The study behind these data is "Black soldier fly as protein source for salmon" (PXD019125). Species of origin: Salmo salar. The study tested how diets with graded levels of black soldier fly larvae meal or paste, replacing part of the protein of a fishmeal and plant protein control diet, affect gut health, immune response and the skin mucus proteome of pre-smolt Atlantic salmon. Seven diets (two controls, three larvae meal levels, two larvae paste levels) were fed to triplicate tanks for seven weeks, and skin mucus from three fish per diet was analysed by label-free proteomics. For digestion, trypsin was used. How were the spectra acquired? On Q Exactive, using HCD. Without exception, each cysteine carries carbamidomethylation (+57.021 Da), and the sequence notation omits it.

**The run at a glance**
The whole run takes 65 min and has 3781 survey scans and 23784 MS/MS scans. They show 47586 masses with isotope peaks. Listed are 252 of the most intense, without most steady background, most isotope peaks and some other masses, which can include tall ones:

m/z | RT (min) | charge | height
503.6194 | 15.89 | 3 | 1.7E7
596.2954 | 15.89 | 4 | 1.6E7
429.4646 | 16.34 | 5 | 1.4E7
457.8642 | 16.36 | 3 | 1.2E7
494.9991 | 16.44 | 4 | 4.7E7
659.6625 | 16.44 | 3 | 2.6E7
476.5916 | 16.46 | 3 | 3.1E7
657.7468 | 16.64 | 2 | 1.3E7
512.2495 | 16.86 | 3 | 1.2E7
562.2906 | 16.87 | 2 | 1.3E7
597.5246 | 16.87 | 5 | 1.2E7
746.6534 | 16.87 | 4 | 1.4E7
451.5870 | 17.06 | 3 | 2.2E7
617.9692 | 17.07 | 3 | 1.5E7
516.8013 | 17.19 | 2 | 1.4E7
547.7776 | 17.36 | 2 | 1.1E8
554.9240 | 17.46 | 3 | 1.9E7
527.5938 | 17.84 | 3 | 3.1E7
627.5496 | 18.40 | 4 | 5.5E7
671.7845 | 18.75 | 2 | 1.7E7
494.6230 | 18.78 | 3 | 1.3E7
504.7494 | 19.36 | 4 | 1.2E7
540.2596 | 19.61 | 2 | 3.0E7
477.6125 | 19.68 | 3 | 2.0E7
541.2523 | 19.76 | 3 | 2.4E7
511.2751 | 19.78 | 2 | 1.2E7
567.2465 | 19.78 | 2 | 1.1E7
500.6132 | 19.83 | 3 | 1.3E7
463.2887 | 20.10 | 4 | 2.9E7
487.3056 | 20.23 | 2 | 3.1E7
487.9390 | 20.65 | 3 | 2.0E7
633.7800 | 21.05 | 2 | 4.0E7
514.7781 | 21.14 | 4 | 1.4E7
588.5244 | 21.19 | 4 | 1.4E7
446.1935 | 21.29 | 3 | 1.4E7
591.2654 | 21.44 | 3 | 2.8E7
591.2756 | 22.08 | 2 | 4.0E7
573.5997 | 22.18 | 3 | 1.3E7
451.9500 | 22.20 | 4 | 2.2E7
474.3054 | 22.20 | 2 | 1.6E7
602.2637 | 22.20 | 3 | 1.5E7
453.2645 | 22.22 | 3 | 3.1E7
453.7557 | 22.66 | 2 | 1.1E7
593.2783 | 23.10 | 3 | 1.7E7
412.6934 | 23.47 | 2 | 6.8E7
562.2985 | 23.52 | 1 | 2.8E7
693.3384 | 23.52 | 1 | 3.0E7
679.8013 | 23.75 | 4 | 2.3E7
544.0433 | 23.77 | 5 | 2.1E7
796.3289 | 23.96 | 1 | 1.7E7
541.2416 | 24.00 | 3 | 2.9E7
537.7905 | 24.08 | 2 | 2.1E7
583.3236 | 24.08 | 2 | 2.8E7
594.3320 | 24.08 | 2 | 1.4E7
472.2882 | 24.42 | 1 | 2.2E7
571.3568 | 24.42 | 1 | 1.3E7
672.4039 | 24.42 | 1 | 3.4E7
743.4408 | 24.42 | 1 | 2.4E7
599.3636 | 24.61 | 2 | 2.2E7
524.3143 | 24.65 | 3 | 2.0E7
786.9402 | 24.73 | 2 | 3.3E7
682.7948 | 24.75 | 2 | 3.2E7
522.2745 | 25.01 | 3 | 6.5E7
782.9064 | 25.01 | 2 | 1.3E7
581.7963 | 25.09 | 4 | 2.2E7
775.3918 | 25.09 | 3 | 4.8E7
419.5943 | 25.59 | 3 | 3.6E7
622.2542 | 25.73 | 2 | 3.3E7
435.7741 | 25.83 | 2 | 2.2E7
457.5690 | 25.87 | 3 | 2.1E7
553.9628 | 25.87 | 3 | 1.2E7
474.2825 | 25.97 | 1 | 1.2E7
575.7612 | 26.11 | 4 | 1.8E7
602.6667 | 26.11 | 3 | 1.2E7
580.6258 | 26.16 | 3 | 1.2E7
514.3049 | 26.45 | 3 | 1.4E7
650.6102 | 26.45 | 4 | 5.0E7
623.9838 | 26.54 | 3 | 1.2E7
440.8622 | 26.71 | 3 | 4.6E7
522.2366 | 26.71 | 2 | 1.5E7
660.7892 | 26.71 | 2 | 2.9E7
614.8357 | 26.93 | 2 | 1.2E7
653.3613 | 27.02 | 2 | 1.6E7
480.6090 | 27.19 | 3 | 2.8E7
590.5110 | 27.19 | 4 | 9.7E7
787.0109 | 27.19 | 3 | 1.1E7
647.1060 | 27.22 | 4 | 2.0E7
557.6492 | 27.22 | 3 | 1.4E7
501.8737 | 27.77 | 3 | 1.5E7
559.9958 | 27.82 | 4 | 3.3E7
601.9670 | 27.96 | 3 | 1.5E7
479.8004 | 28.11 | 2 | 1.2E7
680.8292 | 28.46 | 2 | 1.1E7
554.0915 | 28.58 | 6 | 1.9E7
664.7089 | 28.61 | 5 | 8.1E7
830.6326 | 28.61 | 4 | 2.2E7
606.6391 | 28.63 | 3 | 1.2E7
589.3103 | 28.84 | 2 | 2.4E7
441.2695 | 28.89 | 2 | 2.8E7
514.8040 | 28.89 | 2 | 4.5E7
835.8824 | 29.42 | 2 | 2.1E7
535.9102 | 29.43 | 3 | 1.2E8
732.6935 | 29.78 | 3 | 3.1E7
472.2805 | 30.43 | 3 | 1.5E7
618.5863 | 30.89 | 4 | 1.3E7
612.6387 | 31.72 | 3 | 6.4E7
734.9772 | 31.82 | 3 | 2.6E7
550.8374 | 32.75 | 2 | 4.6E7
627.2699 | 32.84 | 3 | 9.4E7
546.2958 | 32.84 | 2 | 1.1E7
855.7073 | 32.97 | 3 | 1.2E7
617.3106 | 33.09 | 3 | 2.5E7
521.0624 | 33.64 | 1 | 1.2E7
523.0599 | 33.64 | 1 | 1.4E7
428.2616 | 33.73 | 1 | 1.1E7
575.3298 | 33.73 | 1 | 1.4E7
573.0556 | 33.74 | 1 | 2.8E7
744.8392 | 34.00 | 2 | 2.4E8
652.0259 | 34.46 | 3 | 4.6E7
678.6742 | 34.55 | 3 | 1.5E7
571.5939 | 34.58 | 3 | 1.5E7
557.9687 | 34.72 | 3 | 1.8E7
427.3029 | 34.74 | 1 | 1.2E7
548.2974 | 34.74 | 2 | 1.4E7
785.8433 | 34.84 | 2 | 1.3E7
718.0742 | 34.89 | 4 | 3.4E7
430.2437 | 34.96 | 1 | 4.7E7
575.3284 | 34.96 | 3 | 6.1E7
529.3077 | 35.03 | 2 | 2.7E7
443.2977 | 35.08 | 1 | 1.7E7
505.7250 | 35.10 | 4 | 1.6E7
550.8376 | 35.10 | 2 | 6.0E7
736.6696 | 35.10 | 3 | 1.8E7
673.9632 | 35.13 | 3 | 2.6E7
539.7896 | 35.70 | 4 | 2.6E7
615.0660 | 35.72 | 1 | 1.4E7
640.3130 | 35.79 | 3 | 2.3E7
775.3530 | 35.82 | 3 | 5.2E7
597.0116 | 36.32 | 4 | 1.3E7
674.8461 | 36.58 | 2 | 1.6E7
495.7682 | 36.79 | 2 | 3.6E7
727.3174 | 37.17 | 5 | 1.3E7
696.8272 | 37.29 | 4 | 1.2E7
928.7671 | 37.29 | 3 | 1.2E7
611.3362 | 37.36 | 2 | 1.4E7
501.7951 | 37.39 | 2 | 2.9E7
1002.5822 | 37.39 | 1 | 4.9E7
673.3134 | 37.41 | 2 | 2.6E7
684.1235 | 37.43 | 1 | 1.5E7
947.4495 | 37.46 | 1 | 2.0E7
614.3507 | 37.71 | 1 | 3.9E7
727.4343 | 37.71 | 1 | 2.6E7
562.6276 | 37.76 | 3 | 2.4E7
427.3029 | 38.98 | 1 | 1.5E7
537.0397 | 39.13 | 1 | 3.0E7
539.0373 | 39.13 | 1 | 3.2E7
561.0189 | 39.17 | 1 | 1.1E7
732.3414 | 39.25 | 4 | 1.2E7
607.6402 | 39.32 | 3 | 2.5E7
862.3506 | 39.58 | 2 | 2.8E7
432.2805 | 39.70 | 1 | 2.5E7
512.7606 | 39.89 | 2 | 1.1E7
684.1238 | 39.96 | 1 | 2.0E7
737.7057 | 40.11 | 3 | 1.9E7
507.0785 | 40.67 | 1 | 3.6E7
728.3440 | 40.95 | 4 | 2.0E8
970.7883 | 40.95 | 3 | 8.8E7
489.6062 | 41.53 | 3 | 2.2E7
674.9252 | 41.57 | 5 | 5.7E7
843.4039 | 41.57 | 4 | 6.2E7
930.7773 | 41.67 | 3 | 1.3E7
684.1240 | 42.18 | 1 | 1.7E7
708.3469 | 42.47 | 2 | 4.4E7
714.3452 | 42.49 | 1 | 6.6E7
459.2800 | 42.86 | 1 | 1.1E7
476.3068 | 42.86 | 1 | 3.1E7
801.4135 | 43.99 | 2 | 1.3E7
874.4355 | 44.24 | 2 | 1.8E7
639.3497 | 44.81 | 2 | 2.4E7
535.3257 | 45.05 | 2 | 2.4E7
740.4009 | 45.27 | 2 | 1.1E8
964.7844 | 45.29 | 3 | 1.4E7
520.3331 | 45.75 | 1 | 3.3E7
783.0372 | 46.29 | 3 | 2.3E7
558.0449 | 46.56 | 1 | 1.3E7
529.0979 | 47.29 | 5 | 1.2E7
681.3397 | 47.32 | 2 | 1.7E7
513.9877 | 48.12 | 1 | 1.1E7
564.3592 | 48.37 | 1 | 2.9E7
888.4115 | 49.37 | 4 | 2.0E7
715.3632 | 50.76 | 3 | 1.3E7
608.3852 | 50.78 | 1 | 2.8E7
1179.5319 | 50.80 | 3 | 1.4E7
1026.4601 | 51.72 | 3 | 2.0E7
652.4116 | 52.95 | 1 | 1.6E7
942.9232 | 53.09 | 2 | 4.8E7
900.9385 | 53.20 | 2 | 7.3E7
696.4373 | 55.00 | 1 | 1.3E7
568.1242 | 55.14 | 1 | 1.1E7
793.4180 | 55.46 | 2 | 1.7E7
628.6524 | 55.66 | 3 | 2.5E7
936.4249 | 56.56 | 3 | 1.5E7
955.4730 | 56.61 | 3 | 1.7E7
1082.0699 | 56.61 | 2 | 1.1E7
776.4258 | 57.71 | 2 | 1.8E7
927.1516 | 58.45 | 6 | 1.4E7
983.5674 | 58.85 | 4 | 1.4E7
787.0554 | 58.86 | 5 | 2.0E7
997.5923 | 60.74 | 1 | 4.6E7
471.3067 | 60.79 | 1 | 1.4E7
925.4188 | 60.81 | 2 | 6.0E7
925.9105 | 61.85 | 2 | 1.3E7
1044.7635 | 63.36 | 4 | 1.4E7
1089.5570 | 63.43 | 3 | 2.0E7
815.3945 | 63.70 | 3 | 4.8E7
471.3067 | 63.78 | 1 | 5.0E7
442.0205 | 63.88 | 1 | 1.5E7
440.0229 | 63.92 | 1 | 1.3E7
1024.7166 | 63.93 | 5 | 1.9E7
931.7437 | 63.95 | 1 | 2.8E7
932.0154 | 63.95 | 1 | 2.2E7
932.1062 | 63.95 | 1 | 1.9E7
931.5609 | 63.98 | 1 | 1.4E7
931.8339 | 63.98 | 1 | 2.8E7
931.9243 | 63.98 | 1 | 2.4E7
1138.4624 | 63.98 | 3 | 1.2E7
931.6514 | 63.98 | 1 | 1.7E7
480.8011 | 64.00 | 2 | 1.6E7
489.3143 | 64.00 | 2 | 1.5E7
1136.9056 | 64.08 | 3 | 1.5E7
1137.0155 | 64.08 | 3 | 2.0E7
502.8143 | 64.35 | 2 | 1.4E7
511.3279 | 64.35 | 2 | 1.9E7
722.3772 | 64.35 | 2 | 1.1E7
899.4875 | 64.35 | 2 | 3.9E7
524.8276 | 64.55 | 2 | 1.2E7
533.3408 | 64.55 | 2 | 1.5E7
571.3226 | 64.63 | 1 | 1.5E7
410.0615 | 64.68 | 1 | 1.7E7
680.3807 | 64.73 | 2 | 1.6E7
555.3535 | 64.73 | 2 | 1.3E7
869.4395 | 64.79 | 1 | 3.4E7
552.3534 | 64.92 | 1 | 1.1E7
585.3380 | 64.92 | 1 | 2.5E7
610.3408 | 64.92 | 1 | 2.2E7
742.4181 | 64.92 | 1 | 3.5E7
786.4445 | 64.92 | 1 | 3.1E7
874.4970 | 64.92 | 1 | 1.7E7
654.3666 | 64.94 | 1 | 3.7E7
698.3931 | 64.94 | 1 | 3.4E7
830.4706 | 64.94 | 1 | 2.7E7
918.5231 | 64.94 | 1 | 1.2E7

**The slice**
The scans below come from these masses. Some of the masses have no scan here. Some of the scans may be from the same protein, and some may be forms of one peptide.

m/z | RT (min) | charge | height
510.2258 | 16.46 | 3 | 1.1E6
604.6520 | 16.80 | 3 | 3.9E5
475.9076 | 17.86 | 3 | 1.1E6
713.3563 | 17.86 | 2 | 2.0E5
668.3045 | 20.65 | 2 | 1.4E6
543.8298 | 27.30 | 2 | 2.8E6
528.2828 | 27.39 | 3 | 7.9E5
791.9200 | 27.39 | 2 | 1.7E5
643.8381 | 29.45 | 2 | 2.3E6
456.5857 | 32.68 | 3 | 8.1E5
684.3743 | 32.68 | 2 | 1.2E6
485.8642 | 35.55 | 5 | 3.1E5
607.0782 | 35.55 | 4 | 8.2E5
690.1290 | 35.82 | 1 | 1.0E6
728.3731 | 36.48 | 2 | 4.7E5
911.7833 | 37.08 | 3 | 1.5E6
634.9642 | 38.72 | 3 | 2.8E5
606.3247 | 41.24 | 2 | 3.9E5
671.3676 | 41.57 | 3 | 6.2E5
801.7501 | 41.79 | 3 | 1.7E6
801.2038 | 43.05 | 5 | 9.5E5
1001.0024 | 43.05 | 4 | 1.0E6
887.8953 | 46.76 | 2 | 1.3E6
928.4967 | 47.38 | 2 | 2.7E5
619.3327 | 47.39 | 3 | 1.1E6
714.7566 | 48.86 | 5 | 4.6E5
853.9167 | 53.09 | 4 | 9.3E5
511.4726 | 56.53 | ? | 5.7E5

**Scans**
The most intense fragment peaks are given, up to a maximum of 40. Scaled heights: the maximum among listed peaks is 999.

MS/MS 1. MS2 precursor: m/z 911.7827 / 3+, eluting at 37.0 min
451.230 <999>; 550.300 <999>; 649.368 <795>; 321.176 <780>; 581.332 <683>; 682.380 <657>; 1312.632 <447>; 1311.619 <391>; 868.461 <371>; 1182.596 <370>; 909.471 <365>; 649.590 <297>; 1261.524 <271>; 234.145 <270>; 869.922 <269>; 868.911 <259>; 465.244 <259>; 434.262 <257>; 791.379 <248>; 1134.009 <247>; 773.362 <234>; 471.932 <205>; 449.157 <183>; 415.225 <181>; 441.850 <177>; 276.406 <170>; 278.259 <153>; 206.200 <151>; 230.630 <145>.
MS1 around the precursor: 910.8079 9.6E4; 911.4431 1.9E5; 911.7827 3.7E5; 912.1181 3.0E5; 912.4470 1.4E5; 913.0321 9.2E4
Peptide candidates:
1. AIEHVVKQEGGCLEGEQWTFLSSK selected as M+1 (99%)
From: GDP-L-fucose synthase (FCL, B5XDS7)
Labelled peaks:
mz,ion
451.23,b4
550.30,b5
649.37,b6
321.18,y3
581.33,y5
682.38,y6
1312.63,y11 iso1
1311.62,y11
868.46,y7
1182.60,y10
234.15,y2
868.91,b16^2
465.24,int EHVV
434.26,y4

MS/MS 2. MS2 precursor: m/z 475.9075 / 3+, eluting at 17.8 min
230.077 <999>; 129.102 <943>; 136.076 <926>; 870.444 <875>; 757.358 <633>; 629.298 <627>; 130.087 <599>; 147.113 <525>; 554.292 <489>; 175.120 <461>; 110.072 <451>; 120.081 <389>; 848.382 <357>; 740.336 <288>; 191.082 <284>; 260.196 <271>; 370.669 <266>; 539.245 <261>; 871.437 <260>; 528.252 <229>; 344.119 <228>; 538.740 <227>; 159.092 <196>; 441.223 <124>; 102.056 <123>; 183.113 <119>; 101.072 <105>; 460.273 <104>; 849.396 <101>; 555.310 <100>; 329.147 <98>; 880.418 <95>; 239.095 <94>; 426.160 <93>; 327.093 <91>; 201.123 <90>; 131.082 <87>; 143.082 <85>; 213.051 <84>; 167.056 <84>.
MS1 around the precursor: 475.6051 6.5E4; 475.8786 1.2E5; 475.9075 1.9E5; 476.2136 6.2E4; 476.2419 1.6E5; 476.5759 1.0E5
Peptide candidates:
1. INDNVLQTSHER (99%)
From: GDP-L-fucose synthase (FCL, B5XDS7)
Labelled peaks:
mz,ion
870.44,y7
757.36,y6
629.30,y5
175.12,y1
110.07,Imm-H
740.34,y6-NH3
370.67,y6-NH3^2
539.25,b5-NH3
528.25,y4
344.12,int NDN
441.22,y3
102.06,Imm-E
101.07,Imm-Q
329.15,int DNV

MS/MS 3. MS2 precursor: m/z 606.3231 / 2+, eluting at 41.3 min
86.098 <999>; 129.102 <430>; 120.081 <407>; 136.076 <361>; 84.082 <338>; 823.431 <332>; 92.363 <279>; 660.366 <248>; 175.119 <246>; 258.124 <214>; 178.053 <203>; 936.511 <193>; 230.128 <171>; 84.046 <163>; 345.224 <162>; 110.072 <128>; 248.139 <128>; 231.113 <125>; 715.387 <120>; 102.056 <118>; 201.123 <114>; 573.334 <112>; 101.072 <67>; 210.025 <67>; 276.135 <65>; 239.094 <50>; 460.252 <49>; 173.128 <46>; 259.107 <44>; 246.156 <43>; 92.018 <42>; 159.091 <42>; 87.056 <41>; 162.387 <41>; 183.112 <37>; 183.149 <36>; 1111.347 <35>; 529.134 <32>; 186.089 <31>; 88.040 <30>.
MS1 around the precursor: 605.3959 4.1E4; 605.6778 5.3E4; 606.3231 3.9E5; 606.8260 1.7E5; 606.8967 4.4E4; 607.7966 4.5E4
Peptide candidates:
1. QFIYSLDVAR (99%)
From: GDP-L-fucose synthase (FCL, B5XDS7)
Labelled peaks:
mz,ion
86.10,Imm-L/I
120.08,Imm-F
136.08,Imm-Y
823.43,y7
660.37,y6
175.12,y1
258.12,b2-H2O
936.51,y8
84.05,Imm-Q-NH3
345.22,y3
248.14,a2
201.12,int SL
573.33,y5
101.07,a1
276.14,b2
460.25,y4
173.13,int SL-CO
259.11,b2-NH3
246.16,y2
183.11,int SL-H2O
88.04,Imm-D

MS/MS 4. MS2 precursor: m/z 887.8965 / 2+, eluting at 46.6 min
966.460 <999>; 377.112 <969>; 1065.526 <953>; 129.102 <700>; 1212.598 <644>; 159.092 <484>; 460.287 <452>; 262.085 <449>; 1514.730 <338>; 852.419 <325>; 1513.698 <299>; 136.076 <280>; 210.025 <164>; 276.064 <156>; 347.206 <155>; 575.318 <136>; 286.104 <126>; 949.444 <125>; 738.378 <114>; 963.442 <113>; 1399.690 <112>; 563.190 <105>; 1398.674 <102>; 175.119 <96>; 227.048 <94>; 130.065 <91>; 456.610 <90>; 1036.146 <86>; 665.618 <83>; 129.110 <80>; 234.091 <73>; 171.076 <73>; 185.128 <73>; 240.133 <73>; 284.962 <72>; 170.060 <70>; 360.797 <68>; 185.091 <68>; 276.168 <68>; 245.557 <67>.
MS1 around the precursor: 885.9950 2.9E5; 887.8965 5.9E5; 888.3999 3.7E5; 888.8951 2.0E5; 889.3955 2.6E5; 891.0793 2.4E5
Peptide candidates:
1. TCDWFVNNYDIART (99%)
From: GDP-L-fucose synthase (FCL, B5XDS7)
Labelled peaks:
mz,ion
966.46,y8
377.11,b3
1065.53,y9
1212.60,y10
159.09,Imm-W
460.29,y4
262.09,b2
852.42,y7
1513.70,y12
136.08,Imm-Y
276.06,int CD
347.21,y3
575.32,y5
949.44,y8-NH3
738.38,y6
563.19,b4
1398.67,y11
234.09,a2
185.13,int IA
276.17,y2

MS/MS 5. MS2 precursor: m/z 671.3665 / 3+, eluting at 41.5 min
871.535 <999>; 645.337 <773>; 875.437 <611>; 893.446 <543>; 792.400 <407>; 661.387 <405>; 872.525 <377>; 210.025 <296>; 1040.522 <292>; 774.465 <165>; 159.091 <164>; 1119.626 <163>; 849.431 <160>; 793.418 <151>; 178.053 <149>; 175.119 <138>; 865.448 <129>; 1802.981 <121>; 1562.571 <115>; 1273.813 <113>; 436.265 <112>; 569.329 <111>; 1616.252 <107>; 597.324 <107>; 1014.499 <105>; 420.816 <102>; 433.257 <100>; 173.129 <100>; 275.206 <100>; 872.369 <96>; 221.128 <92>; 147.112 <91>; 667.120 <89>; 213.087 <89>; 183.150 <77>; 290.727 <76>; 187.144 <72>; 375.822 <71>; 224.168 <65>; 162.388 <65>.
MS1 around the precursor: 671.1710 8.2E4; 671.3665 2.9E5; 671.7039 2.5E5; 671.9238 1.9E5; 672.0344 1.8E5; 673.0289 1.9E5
Peptide candidates:
1. RYLPDFTFTPLSEGIKK (99%)
From: GDP-L-fucose synthase (FCL, B5XDS7)
Labelled peaks:
mz,ion
871.54,y8
645.34,b5
875.44,b7-H2O
893.45,b7
792.40,b6
661.39,y6
1040.52,b8
774.47,y7
1119.63,y10
865.45,a7
436.27,y8^2
597.32,int PLSEGI
433.26,b3
275.21,y2
147.11,y1
213.09,int PD

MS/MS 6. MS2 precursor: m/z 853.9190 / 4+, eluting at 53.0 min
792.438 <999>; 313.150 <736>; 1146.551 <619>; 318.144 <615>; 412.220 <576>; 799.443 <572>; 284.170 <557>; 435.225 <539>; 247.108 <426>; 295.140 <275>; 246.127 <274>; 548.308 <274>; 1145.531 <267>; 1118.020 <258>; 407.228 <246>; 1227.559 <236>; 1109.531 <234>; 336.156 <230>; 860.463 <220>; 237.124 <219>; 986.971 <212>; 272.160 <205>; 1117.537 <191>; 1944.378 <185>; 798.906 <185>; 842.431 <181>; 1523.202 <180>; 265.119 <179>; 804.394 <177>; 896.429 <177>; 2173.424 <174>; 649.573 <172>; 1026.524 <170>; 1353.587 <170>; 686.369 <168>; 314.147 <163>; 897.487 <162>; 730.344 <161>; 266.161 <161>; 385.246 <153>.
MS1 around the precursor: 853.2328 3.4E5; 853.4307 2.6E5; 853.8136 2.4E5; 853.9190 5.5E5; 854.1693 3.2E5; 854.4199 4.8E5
Peptide candidates:
1. YTAVIPTNVYGPYDNFNFENGHVLSALMHK selected as M+1 (90%)
From: GDP-L-fucose synthase (FCL, B5XDS7)
Labelled peaks:
mz,ion
313.15,int PTN
318.14,b3-H2O
412.22,int PTNV
799.44,y7
284.17,y2
435.23,b4
247.11,b2-H2O
295.14,int PTN-H2O
548.31,b5
1145.53,y20^2
407.23,a4
336.16,b3
860.46,b8
237.12,a2
986.97,y17^2
272.16,int TAV
798.91,y14^2
842.43,b8-H2O
265.12,b2
686.37,y6
266.16,y2-H2O
385.25,int TAVI

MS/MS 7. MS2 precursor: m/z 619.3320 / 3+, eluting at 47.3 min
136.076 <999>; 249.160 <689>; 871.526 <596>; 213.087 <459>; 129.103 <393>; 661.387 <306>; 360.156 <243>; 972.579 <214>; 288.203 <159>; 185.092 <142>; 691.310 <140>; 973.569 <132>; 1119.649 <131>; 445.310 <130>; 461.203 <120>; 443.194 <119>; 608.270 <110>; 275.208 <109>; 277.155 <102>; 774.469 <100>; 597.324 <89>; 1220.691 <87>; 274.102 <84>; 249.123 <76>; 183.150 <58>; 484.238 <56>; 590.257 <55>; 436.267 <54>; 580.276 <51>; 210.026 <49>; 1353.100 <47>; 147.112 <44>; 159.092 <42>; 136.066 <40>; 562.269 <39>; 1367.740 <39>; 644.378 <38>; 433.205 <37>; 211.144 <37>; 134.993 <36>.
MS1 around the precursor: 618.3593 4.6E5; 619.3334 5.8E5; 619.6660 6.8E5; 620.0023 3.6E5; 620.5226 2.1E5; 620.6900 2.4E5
Relative to scan 5, the neutral mass is about 156.10 Da lighter. The peaks in common include that scan's y1, y2, y6, y7, y8, y8^2 and y10. Shifted by that mass: scan 5's b3 to 277.16 (b2 here).
Peptide candidates:
1. YLPDFTFTPLSEGIKK (99%)
From: GDP-L-fucose synthase (FCL, B5XDS7)
Labelled peaks:
mz,ion
136.08,Imm-Y
249.16,a2
871.53,y8
213.09,int PD
129.10,y1-H2O
661.39,y6
360.16,int PDF
972.58,y9
185.09,int PD-CO
1119.65,y10
445.31,y4
461.20,int PDFT
608.27,int PDFTF
275.21,y2
277.16,b2
774.47,y7
597.32,int PLSEGI
1220.69,y11
274.10,int SEG
249.12,int FT
183.15,int LP-CO
484.24,int PLSEG
436.27,y8^2
147.11,y1
1367.74,y12
211.14,int LP

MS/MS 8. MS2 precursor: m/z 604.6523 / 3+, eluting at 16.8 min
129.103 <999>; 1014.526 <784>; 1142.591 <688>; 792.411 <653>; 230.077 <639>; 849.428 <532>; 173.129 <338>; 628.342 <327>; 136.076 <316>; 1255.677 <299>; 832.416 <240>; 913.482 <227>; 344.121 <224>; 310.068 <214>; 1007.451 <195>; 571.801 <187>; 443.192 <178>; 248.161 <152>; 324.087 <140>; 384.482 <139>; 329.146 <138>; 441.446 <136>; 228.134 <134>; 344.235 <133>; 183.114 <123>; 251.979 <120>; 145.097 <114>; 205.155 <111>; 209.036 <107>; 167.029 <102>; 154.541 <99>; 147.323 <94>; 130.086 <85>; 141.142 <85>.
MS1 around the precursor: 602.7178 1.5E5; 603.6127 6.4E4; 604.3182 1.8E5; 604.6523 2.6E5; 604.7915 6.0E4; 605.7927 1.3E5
Peptide candidates:
1. INDNVLQTSHERGVTK selected as M+1 (90%)
From: GDP-L-fucose synthase (FCL, B5XDS7)
Labelled peaks:
mz,ion
129.10,y1-H2O
1014.53,y9
1142.59,y10
792.41,y14^2
230.08,int ND
849.43,y15^2
628.34,y11^2
1255.68,y11
913.48,y8
344.12,int NDN
571.80,y10^2
443.19,int NDNV
248.16,y2
329.15,int DNV
228.13,b2
130.09,y1-NH3

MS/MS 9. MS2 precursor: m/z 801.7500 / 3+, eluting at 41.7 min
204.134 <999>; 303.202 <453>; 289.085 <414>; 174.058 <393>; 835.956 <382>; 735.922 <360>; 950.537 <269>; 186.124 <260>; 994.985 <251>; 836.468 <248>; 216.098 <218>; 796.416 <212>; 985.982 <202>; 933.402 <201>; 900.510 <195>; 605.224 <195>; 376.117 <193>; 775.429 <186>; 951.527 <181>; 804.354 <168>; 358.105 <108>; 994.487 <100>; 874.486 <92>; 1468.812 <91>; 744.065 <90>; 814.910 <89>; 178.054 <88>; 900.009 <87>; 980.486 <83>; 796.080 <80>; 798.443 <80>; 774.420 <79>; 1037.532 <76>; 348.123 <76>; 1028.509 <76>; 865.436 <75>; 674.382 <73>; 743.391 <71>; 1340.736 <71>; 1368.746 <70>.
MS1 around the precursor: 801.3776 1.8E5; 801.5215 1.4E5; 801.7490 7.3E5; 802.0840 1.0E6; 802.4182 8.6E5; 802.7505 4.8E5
Peptide candidates:
1. [Acetyl]-MDSQTKAEPMRVLVTGGSGLVGK (99%)
From: GDP-L-fucose synthase (FCL, B5XDS7)
Labelled peaks:
mz,ion
204.13,y2
303.20,y3
289.09,b2
174.06,b1
735.92,y15^2
950.54,y19^2
186.12,y2-H2O
216.10,int SQ
796.42,precursor-NH3^3 iso1
933.40,b8
605.22,b5
376.12,b3
775.43,y9
804.35,b7
358.11,b3-H2O
994.49,b19^2
744.07,y22^3
814.91,b14^2
900.01,y18^2
796.08,precursor-NH3^3
348.12,a3
865.44,b15^2
674.38,y8

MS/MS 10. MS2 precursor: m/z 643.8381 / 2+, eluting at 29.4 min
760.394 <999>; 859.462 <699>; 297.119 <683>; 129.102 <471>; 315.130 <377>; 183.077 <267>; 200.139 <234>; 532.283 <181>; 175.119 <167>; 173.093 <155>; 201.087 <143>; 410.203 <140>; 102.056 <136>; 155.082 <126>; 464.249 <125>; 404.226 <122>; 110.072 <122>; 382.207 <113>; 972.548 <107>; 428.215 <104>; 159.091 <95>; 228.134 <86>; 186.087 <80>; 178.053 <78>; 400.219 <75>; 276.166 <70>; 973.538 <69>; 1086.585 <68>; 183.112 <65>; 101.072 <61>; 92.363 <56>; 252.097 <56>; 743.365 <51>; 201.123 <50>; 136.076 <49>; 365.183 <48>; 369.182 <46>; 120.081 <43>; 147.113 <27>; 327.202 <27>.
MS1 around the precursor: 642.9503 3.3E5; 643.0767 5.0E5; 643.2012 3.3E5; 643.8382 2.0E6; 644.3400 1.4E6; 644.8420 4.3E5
Peptide candidates:
1. EANLVDLQQTR (99%)
From: GDP-L-fucose synthase (FCL, B5XDS7)
Labelled peaks:
mz,ion
760.39,y6
859.46,y7
297.12,b3-H2O
315.13,b3
183.08,b2-H2O
200.14,int NL-CO
532.28,y4
175.12,y1
173.09,a2
201.09,b2
410.20,b4-H2O
102.06,a1
404.23,y3
972.55,y8
428.22,b4
228.13,int NL
186.09,int AN
400.22,a4
276.17,y2
1086.59,y9
101.07,Imm-Q
743.37,y6-NH3
327.20,int NLV

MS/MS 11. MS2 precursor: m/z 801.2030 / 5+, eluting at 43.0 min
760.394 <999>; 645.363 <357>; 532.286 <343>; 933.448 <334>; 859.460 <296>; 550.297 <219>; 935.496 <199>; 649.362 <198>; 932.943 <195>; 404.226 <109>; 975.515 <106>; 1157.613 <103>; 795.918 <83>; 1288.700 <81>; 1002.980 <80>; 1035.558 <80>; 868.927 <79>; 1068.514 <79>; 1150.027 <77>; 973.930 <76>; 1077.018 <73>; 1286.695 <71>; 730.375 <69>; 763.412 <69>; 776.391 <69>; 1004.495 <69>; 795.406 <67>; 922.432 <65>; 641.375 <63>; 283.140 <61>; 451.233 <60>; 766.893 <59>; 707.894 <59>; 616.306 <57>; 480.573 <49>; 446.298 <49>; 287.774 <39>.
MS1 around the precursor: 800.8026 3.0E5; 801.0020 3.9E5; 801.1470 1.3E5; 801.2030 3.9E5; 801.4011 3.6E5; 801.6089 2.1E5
Peptide candidates:
1. AIEHVVKQEGGCLEGEQWTFLSSKEANLVDLQQTR selected as M+2 (85%)
2. something else (15%)
From: GDP-L-fucose synthase (FCL, B5XDS7)
Labelled peaks:
mz,ion
760.39,y6
645.36,y5
532.29,y4
933.45,b17^2 iso1
859.46,y7
550.30,b5
649.36,b6
932.94,b17^2
404.23,y3
975.52,y17^2
1157.61,y10
868.93,b16^2
1150.03,b20^2
1286.70,y11
795.41,b15-H2O^2
451.23,b4
766.89,b14-H2O^2
707.89,y12^2

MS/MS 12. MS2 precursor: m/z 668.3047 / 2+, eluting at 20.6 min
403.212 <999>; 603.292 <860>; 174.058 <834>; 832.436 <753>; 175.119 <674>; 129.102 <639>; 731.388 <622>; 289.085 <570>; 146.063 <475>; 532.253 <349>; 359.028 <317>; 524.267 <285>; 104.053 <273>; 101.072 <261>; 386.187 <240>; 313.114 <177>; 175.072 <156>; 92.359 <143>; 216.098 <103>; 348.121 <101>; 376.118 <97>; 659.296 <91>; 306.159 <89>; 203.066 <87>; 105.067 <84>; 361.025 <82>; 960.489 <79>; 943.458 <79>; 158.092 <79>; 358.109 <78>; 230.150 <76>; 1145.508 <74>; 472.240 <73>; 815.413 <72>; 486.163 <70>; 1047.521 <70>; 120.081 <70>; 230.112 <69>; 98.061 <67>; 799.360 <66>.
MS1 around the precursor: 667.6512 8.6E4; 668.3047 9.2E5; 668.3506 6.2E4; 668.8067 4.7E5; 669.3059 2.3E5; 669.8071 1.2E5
Against scan 9, the neutral mass is about 1067.63 Da lighter. Shared peaks include scan 9's b1, b2 and b3.
Peptide candidates:
1. [Acetyl]-MDSQTKAEPMR (99%)
From: GDP-L-fucose synthase (FCL, B5XDS7)
Labelled peaks:
mz,ion
403.21,y3
603.29,y5
174.06,b1
832.44,y7
175.12,y1
731.39,y6
289.09,b2
146.06,a1
532.25,y4
524.27,y9^2
104.05,Imm-M
101.07,Imm-Q
386.19,y3-NH3
175.07,int DS-CO
216.10,int SQ
348.12,a3
376.12,b3
659.30,precursor-H2O^2
306.16,y2
203.07,int DS
960.49,y8
943.46,y8-NH3
158.09,y1-NH3
358.11,b3-H2O
230.15,int TK
472.24,y8-NH3^2
815.41,y7-NH3
486.16,b4-H2O
1047.52,y9
230.11,int QT

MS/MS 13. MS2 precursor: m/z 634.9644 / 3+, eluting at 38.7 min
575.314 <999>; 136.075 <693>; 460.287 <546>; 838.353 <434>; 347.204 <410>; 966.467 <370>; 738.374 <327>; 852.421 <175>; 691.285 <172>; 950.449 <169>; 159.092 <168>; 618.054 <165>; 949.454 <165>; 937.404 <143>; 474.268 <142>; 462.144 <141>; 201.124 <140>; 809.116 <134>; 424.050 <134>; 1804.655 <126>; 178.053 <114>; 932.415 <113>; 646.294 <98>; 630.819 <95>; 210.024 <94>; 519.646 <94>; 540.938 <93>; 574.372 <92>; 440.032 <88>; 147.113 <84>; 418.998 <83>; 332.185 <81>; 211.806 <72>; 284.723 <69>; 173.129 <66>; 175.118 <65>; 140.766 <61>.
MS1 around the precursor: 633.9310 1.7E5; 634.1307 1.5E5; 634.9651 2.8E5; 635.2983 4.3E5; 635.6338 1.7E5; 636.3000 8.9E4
Against scan 4, the neutral mass is about 128.09 Da heavier. Shared peaks include that scan's y3, y4, y5, y6, y7 and y8. Shifted by that mass: that scan's b4 to 691.29 (b5 here).
Peptide candidates:
1. KTCDWFVNNYDIART (99%)
From: GDP-L-fucose synthase (FCL, B5XDS7)
Labelled peaks:
mz,ion
575.31,y5
136.08,Imm-Y
460.29,y4
838.35,b6
347.20,y3
966.47,y8
738.37,y6
852.42,y7
691.29,b5
159.09,Imm-W
462.14,int CDW

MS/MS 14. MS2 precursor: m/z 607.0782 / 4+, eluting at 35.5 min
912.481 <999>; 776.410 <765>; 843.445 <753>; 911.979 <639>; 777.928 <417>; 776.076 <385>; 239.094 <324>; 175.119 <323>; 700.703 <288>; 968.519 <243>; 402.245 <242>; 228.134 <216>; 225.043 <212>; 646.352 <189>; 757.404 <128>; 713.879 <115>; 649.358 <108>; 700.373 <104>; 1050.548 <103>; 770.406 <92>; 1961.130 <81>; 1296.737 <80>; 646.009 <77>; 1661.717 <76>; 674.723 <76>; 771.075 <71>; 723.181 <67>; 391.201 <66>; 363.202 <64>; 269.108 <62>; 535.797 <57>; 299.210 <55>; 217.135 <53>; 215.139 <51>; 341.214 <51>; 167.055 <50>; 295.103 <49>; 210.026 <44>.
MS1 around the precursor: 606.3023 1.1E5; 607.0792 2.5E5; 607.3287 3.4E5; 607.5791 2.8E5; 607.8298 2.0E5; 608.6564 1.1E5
Peptide candidates:
1. VGGLYLHMKENLHFLRDNLR (99%)
From: GDP-L-fucose synthase (FCL, B5XDS7)
Labelled peaks:
mz,ion
912.48,y14^2 iso1
776.41,y19^3 iso1
843.45,y13^2
911.98,y14^2
777.93,y12^2
776.08,y19^3
175.12,y1
968.52,y15^2
402.25,y3
228.13,int NL
713.88,y11^2
649.36,y10^2
700.37,y16^3
646.01,y15^3
269.11,int HM
535.80,y8^2

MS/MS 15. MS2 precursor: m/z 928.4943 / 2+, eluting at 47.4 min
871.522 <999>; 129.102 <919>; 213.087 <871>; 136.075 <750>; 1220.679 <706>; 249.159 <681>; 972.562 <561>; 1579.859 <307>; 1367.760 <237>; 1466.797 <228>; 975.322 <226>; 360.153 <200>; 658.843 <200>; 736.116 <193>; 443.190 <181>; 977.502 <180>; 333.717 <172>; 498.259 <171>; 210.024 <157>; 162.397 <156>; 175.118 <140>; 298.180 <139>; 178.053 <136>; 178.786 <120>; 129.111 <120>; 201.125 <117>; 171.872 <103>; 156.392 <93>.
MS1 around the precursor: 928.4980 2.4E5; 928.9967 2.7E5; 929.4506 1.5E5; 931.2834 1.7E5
Same neutral mass as scan 7, in a different charge state and at about the same time. Shared peaks include scan 7's y8, y9, y11 and y12.
Peptide candidates:
1. YLPDFTFTPLSEGIKK (90%)
From: GDP-L-fucose synthase (FCL, B5XDS7)
Labelled peaks:
mz,ion
871.52,y8
129.10,y1-H2O
213.09,int PD
136.08,Imm-Y
1220.68,y11
249.16,a2
972.56,y9
1579.86,y14
1367.76,y12
360.15,int PDF
201.13,int LS

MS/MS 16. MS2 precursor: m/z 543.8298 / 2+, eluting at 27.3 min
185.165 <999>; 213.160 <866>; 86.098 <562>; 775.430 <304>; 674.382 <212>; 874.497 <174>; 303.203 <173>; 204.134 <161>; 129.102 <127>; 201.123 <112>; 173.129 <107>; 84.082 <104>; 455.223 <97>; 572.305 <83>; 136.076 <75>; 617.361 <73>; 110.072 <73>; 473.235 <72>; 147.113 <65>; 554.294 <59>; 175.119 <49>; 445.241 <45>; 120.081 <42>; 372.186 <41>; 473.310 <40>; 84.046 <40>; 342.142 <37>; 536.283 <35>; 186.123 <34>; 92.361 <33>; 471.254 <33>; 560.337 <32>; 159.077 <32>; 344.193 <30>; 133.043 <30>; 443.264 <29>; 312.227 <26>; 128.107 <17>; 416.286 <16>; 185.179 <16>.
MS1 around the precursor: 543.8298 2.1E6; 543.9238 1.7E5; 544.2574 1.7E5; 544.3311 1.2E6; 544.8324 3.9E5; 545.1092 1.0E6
Against scan 9, this peptide measures about 1316.58 Da lighter. Recurring here: scan 9's y2, y3, y8 and y9.
Peptide candidates:
1. VLVTGGSGLVGK (99%)
From: GDP-L-fucose synthase (FCL, B5XDS7)
Labelled peaks:
mz,ion
185.17,a2
213.16,b2
86.10,Imm-L/I
775.43,y9
674.38,y8
874.50,y10
303.20,y3
204.13,y2
129.10,y1-H2O
201.12,int VT
173.13,int VT-CO
84.08,Imm-K-NH3
617.36,y7
147.11,y1
473.31,y5
186.12,y2-H2O
560.34,y6
159.08,int TG
312.23,b3
416.29,y4

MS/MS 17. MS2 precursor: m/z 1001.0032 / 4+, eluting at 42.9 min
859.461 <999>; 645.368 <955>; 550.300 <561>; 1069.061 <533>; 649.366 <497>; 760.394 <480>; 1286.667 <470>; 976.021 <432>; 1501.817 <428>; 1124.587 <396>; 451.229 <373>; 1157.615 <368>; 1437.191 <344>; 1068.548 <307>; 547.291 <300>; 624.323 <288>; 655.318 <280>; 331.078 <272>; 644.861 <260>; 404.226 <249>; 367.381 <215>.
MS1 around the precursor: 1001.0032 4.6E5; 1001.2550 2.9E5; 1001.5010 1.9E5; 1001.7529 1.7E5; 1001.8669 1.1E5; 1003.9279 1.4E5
Peptide candidates:
1. AIEHVVKQEGGCLEGEQWTFLSSKEANLVDLQQTR selected as M+1 (85%)
2. something else (15%)
From: GDP-L-fucose synthase (FCL, B5XDS7)
Labelled peaks:
mz,ion
859.46,y7
645.37,y5
550.30,b5
649.37,b6
760.39,y6
1286.67,y11
451.23,b4
1068.55,y18^2
404.23,y3

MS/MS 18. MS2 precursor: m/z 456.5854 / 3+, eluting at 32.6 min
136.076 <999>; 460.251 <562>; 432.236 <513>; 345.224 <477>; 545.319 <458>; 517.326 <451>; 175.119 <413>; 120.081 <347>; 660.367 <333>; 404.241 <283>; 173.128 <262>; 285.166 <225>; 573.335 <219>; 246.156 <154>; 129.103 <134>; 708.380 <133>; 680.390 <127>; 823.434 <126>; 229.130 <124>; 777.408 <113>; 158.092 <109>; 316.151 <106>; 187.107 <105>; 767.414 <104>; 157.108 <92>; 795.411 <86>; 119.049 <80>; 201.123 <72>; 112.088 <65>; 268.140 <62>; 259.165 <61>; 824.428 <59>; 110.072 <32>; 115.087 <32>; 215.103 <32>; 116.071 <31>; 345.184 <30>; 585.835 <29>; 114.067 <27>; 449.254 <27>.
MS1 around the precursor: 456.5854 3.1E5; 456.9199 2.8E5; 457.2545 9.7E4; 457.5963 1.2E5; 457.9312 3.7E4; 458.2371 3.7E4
Compared with scan 3, the neutral mass is about 156.10 Da heavier. Recurring here: that scan's y1, y2, y3, y4, y5, y6 and y7. Moved by the same mass: scan 3's b2 to 432.24 (b3 here).
Peptide candidates:
1. RQFIYSLDVAR (99%)
From: GDP-L-fucose synthase (FCL, B5XDS7)
Labelled peaks:
mz,ion
136.08,Imm-Y
460.25,y4
432.24,b3
345.22,y3
545.32,b4
517.33,a4
175.12,y1
120.08,Imm-F
660.37,y6
404.24,a3
173.13,int SL-CO
285.17,b2
573.34,y5
246.16,y2
708.38,b5
680.39,a5
823.43,y7
229.13,y2-NH3
777.41,b6-H2O
158.09,y1-NH3
316.15,int SLD
187.11,int DV-CO
767.41,a6
157.11,y1-H2O
795.41,b6
201.12,int SL
112.09,Imm-R-NH3
268.14,b2-NH3
215.10,int DV

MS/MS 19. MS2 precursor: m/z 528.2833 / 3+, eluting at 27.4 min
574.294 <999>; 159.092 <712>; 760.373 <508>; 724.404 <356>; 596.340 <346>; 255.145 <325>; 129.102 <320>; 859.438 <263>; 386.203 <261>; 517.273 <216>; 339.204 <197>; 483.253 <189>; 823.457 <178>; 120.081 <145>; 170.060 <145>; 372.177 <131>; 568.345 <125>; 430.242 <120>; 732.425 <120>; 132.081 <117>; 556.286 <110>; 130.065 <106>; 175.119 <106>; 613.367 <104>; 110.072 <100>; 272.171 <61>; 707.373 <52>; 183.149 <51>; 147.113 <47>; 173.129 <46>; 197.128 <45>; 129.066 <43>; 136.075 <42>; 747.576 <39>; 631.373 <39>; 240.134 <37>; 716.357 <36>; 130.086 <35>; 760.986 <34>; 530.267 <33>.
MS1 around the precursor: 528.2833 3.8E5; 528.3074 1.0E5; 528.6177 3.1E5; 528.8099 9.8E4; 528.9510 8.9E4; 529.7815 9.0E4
Peptide candidates:
1. KEGAPLQVWGSGTPR (99%)
From: GDP-L-fucose synthase (FCL, B5XDS7)
Labelled peaks:
mz,ion
574.29,y6
159.09,Imm-W
760.37,y7
724.40,b7
596.34,b6
255.15,y2-NH3
859.44,y8
386.20,b4
517.27,y5
339.20,int PLQ
483.25,b5
372.18,y7-NH3^2
568.35,a6
430.24,y4
556.29,y6-H2O
175.12,y1
272.17,y2
707.37,b7-NH3
129.07,int GA
240.13,b2-H2O

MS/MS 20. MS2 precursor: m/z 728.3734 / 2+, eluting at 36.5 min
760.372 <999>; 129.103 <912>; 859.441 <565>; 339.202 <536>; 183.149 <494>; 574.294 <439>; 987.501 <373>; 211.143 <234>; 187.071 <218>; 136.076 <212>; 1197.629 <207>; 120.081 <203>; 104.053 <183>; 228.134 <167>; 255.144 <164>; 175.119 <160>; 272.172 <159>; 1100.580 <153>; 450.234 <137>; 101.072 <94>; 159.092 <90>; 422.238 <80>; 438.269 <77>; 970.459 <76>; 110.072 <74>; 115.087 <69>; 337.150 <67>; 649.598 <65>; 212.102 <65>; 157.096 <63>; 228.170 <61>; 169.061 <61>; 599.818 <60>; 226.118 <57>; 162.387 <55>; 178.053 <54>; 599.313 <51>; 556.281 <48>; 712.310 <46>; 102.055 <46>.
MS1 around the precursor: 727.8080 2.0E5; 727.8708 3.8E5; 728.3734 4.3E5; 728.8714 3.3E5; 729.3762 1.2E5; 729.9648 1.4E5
Peptide candidates:
1. EGAPLQVWGSGTPR selected as M+1 (99%)
From: GDP-L-fucose synthase (FCL, B5XDS7)
Labelled peaks:
mz,ion
760.37,y7
859.44,y8
339.20,int PLQ
183.15,int PL-CO
574.29,y6
987.50,y9
211.14,int PL
187.07,b2
1197.63,y11
228.13,int QV
255.14,y2-NH3
175.12,y1
272.17,y2
1100.58,y10
450.23,b5-H2O
101.07,Imm-Q
159.09,Imm-W
438.27,int PLQV
337.15,b4-H2O
169.06,b2-H2O
226.12,int GAP
556.28,y6-H2O
102.06,a1

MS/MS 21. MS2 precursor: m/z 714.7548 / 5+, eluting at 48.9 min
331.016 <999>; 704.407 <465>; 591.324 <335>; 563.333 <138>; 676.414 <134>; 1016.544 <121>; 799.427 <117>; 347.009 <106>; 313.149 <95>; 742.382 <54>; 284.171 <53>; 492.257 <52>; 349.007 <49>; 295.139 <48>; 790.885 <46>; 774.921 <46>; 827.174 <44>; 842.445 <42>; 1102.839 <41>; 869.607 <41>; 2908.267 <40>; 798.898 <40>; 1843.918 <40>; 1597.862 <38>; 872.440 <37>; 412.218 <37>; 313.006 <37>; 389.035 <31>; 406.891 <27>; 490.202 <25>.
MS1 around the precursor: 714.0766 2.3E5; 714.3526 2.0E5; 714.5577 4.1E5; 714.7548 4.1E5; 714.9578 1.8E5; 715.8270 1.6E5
Peptide candidates:
1. RYTAVIPTNVYGPYDNFNFENGHVLSALMHK selected as M+2 (50%)
2. RYTAVIPTNVYGPYDN[Deamidated]FNFENGHVLSALMHK selected as M+1 (5%)
3. something else (45%)
Deamidation and a 13C precursor both add about 1 Da.
From: GDP-L-fucose synthase (FCL, B5XDS7), if the peptide is right
Labelled peaks (first sequence):
mz,ion
704.41,b6
591.32,b5
676.41,a6
1016.54,b9
313.15,int PTN
284.17,y2
492.26,b4
295.14,int PTN-H2O
798.90,y14^2
872.44,y15^2
412.22,int PTNV

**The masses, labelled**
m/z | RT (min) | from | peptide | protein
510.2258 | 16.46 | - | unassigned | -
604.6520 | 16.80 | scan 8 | INDNVLQTSHERGVTK selected as M+1 | FCL
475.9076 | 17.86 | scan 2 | INDNVLQTSHER | FCL
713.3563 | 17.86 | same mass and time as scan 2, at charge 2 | INDNVLQTSHER | FCL
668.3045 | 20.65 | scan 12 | [Acetyl]-MDSQTKAEPMR | FCL
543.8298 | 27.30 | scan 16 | VLVTGGSGLVGK | FCL
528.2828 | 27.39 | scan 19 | KEGAPLQVWGSGTPR | FCL
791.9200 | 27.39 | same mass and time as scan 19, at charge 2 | KEGAPLQVWGSGTPR | FCL
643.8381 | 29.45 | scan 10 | EANLVDLQQTR | FCL
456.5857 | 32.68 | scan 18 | RQFIYSLDVAR | FCL
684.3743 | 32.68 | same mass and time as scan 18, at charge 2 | RQFIYSLDVAR | FCL
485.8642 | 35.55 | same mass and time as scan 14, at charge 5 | VGGLYLHMKENLHFLRDNLR | FCL
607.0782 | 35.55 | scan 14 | VGGLYLHMKENLHFLRDNLR | FCL
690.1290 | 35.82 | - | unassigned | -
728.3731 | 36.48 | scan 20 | EGAPLQVWGSGTPR selected as M+1 | FCL
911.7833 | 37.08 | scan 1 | AIEHVVKQEGGCLEGEQWTFLSSK selected as M+1 | FCL
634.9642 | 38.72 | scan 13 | KTCDWFVNNYDIART | FCL
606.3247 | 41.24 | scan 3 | QFIYSLDVAR | FCL
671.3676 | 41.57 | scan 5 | RYLPDFTFTPLSEGIKK | FCL
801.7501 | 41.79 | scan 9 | [Acetyl]-MDSQTKAEPMRVLVTGGSGLVGK | FCL
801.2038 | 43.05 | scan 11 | AIEHVVKQEGGCLEGEQWTFLSSKEANLVDLQQTR selected as M+2 | FCL
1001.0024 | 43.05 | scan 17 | AIEHVVKQEGGCLEGEQWTFLSSKEANLVDLQQTR selected as M+1 | FCL
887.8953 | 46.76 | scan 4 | TCDWFVNNYDIART | FCL
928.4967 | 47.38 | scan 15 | YLPDFTFTPLSEGIKK | FCL
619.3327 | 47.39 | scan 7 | YLPDFTFTPLSEGIKK | FCL
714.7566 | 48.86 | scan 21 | RYTAVIPTNVYGPYDNFNFENGHVLSALMHK selected as M+2 (only a guess) | FCL, if the peptide is right
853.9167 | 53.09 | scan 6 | YTAVIPTNVYGPYDNFNFENGHVLSALMHK selected as M+1 | FCL
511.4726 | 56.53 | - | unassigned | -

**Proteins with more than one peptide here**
- Scans 1, 2, 3, 4, 5, 6, 7, 8, 9, 10, 11, 12, 13, 14, 15, 16, 17, 18, 19 and 20: 18 peptides of GDP-L-fucose synthase (FCL, B5XDS7). These scans cover residues 1-58, 76-111, 168-197, 203-228 and 294-324 of its 324 residues. Scan 21 may belong here too.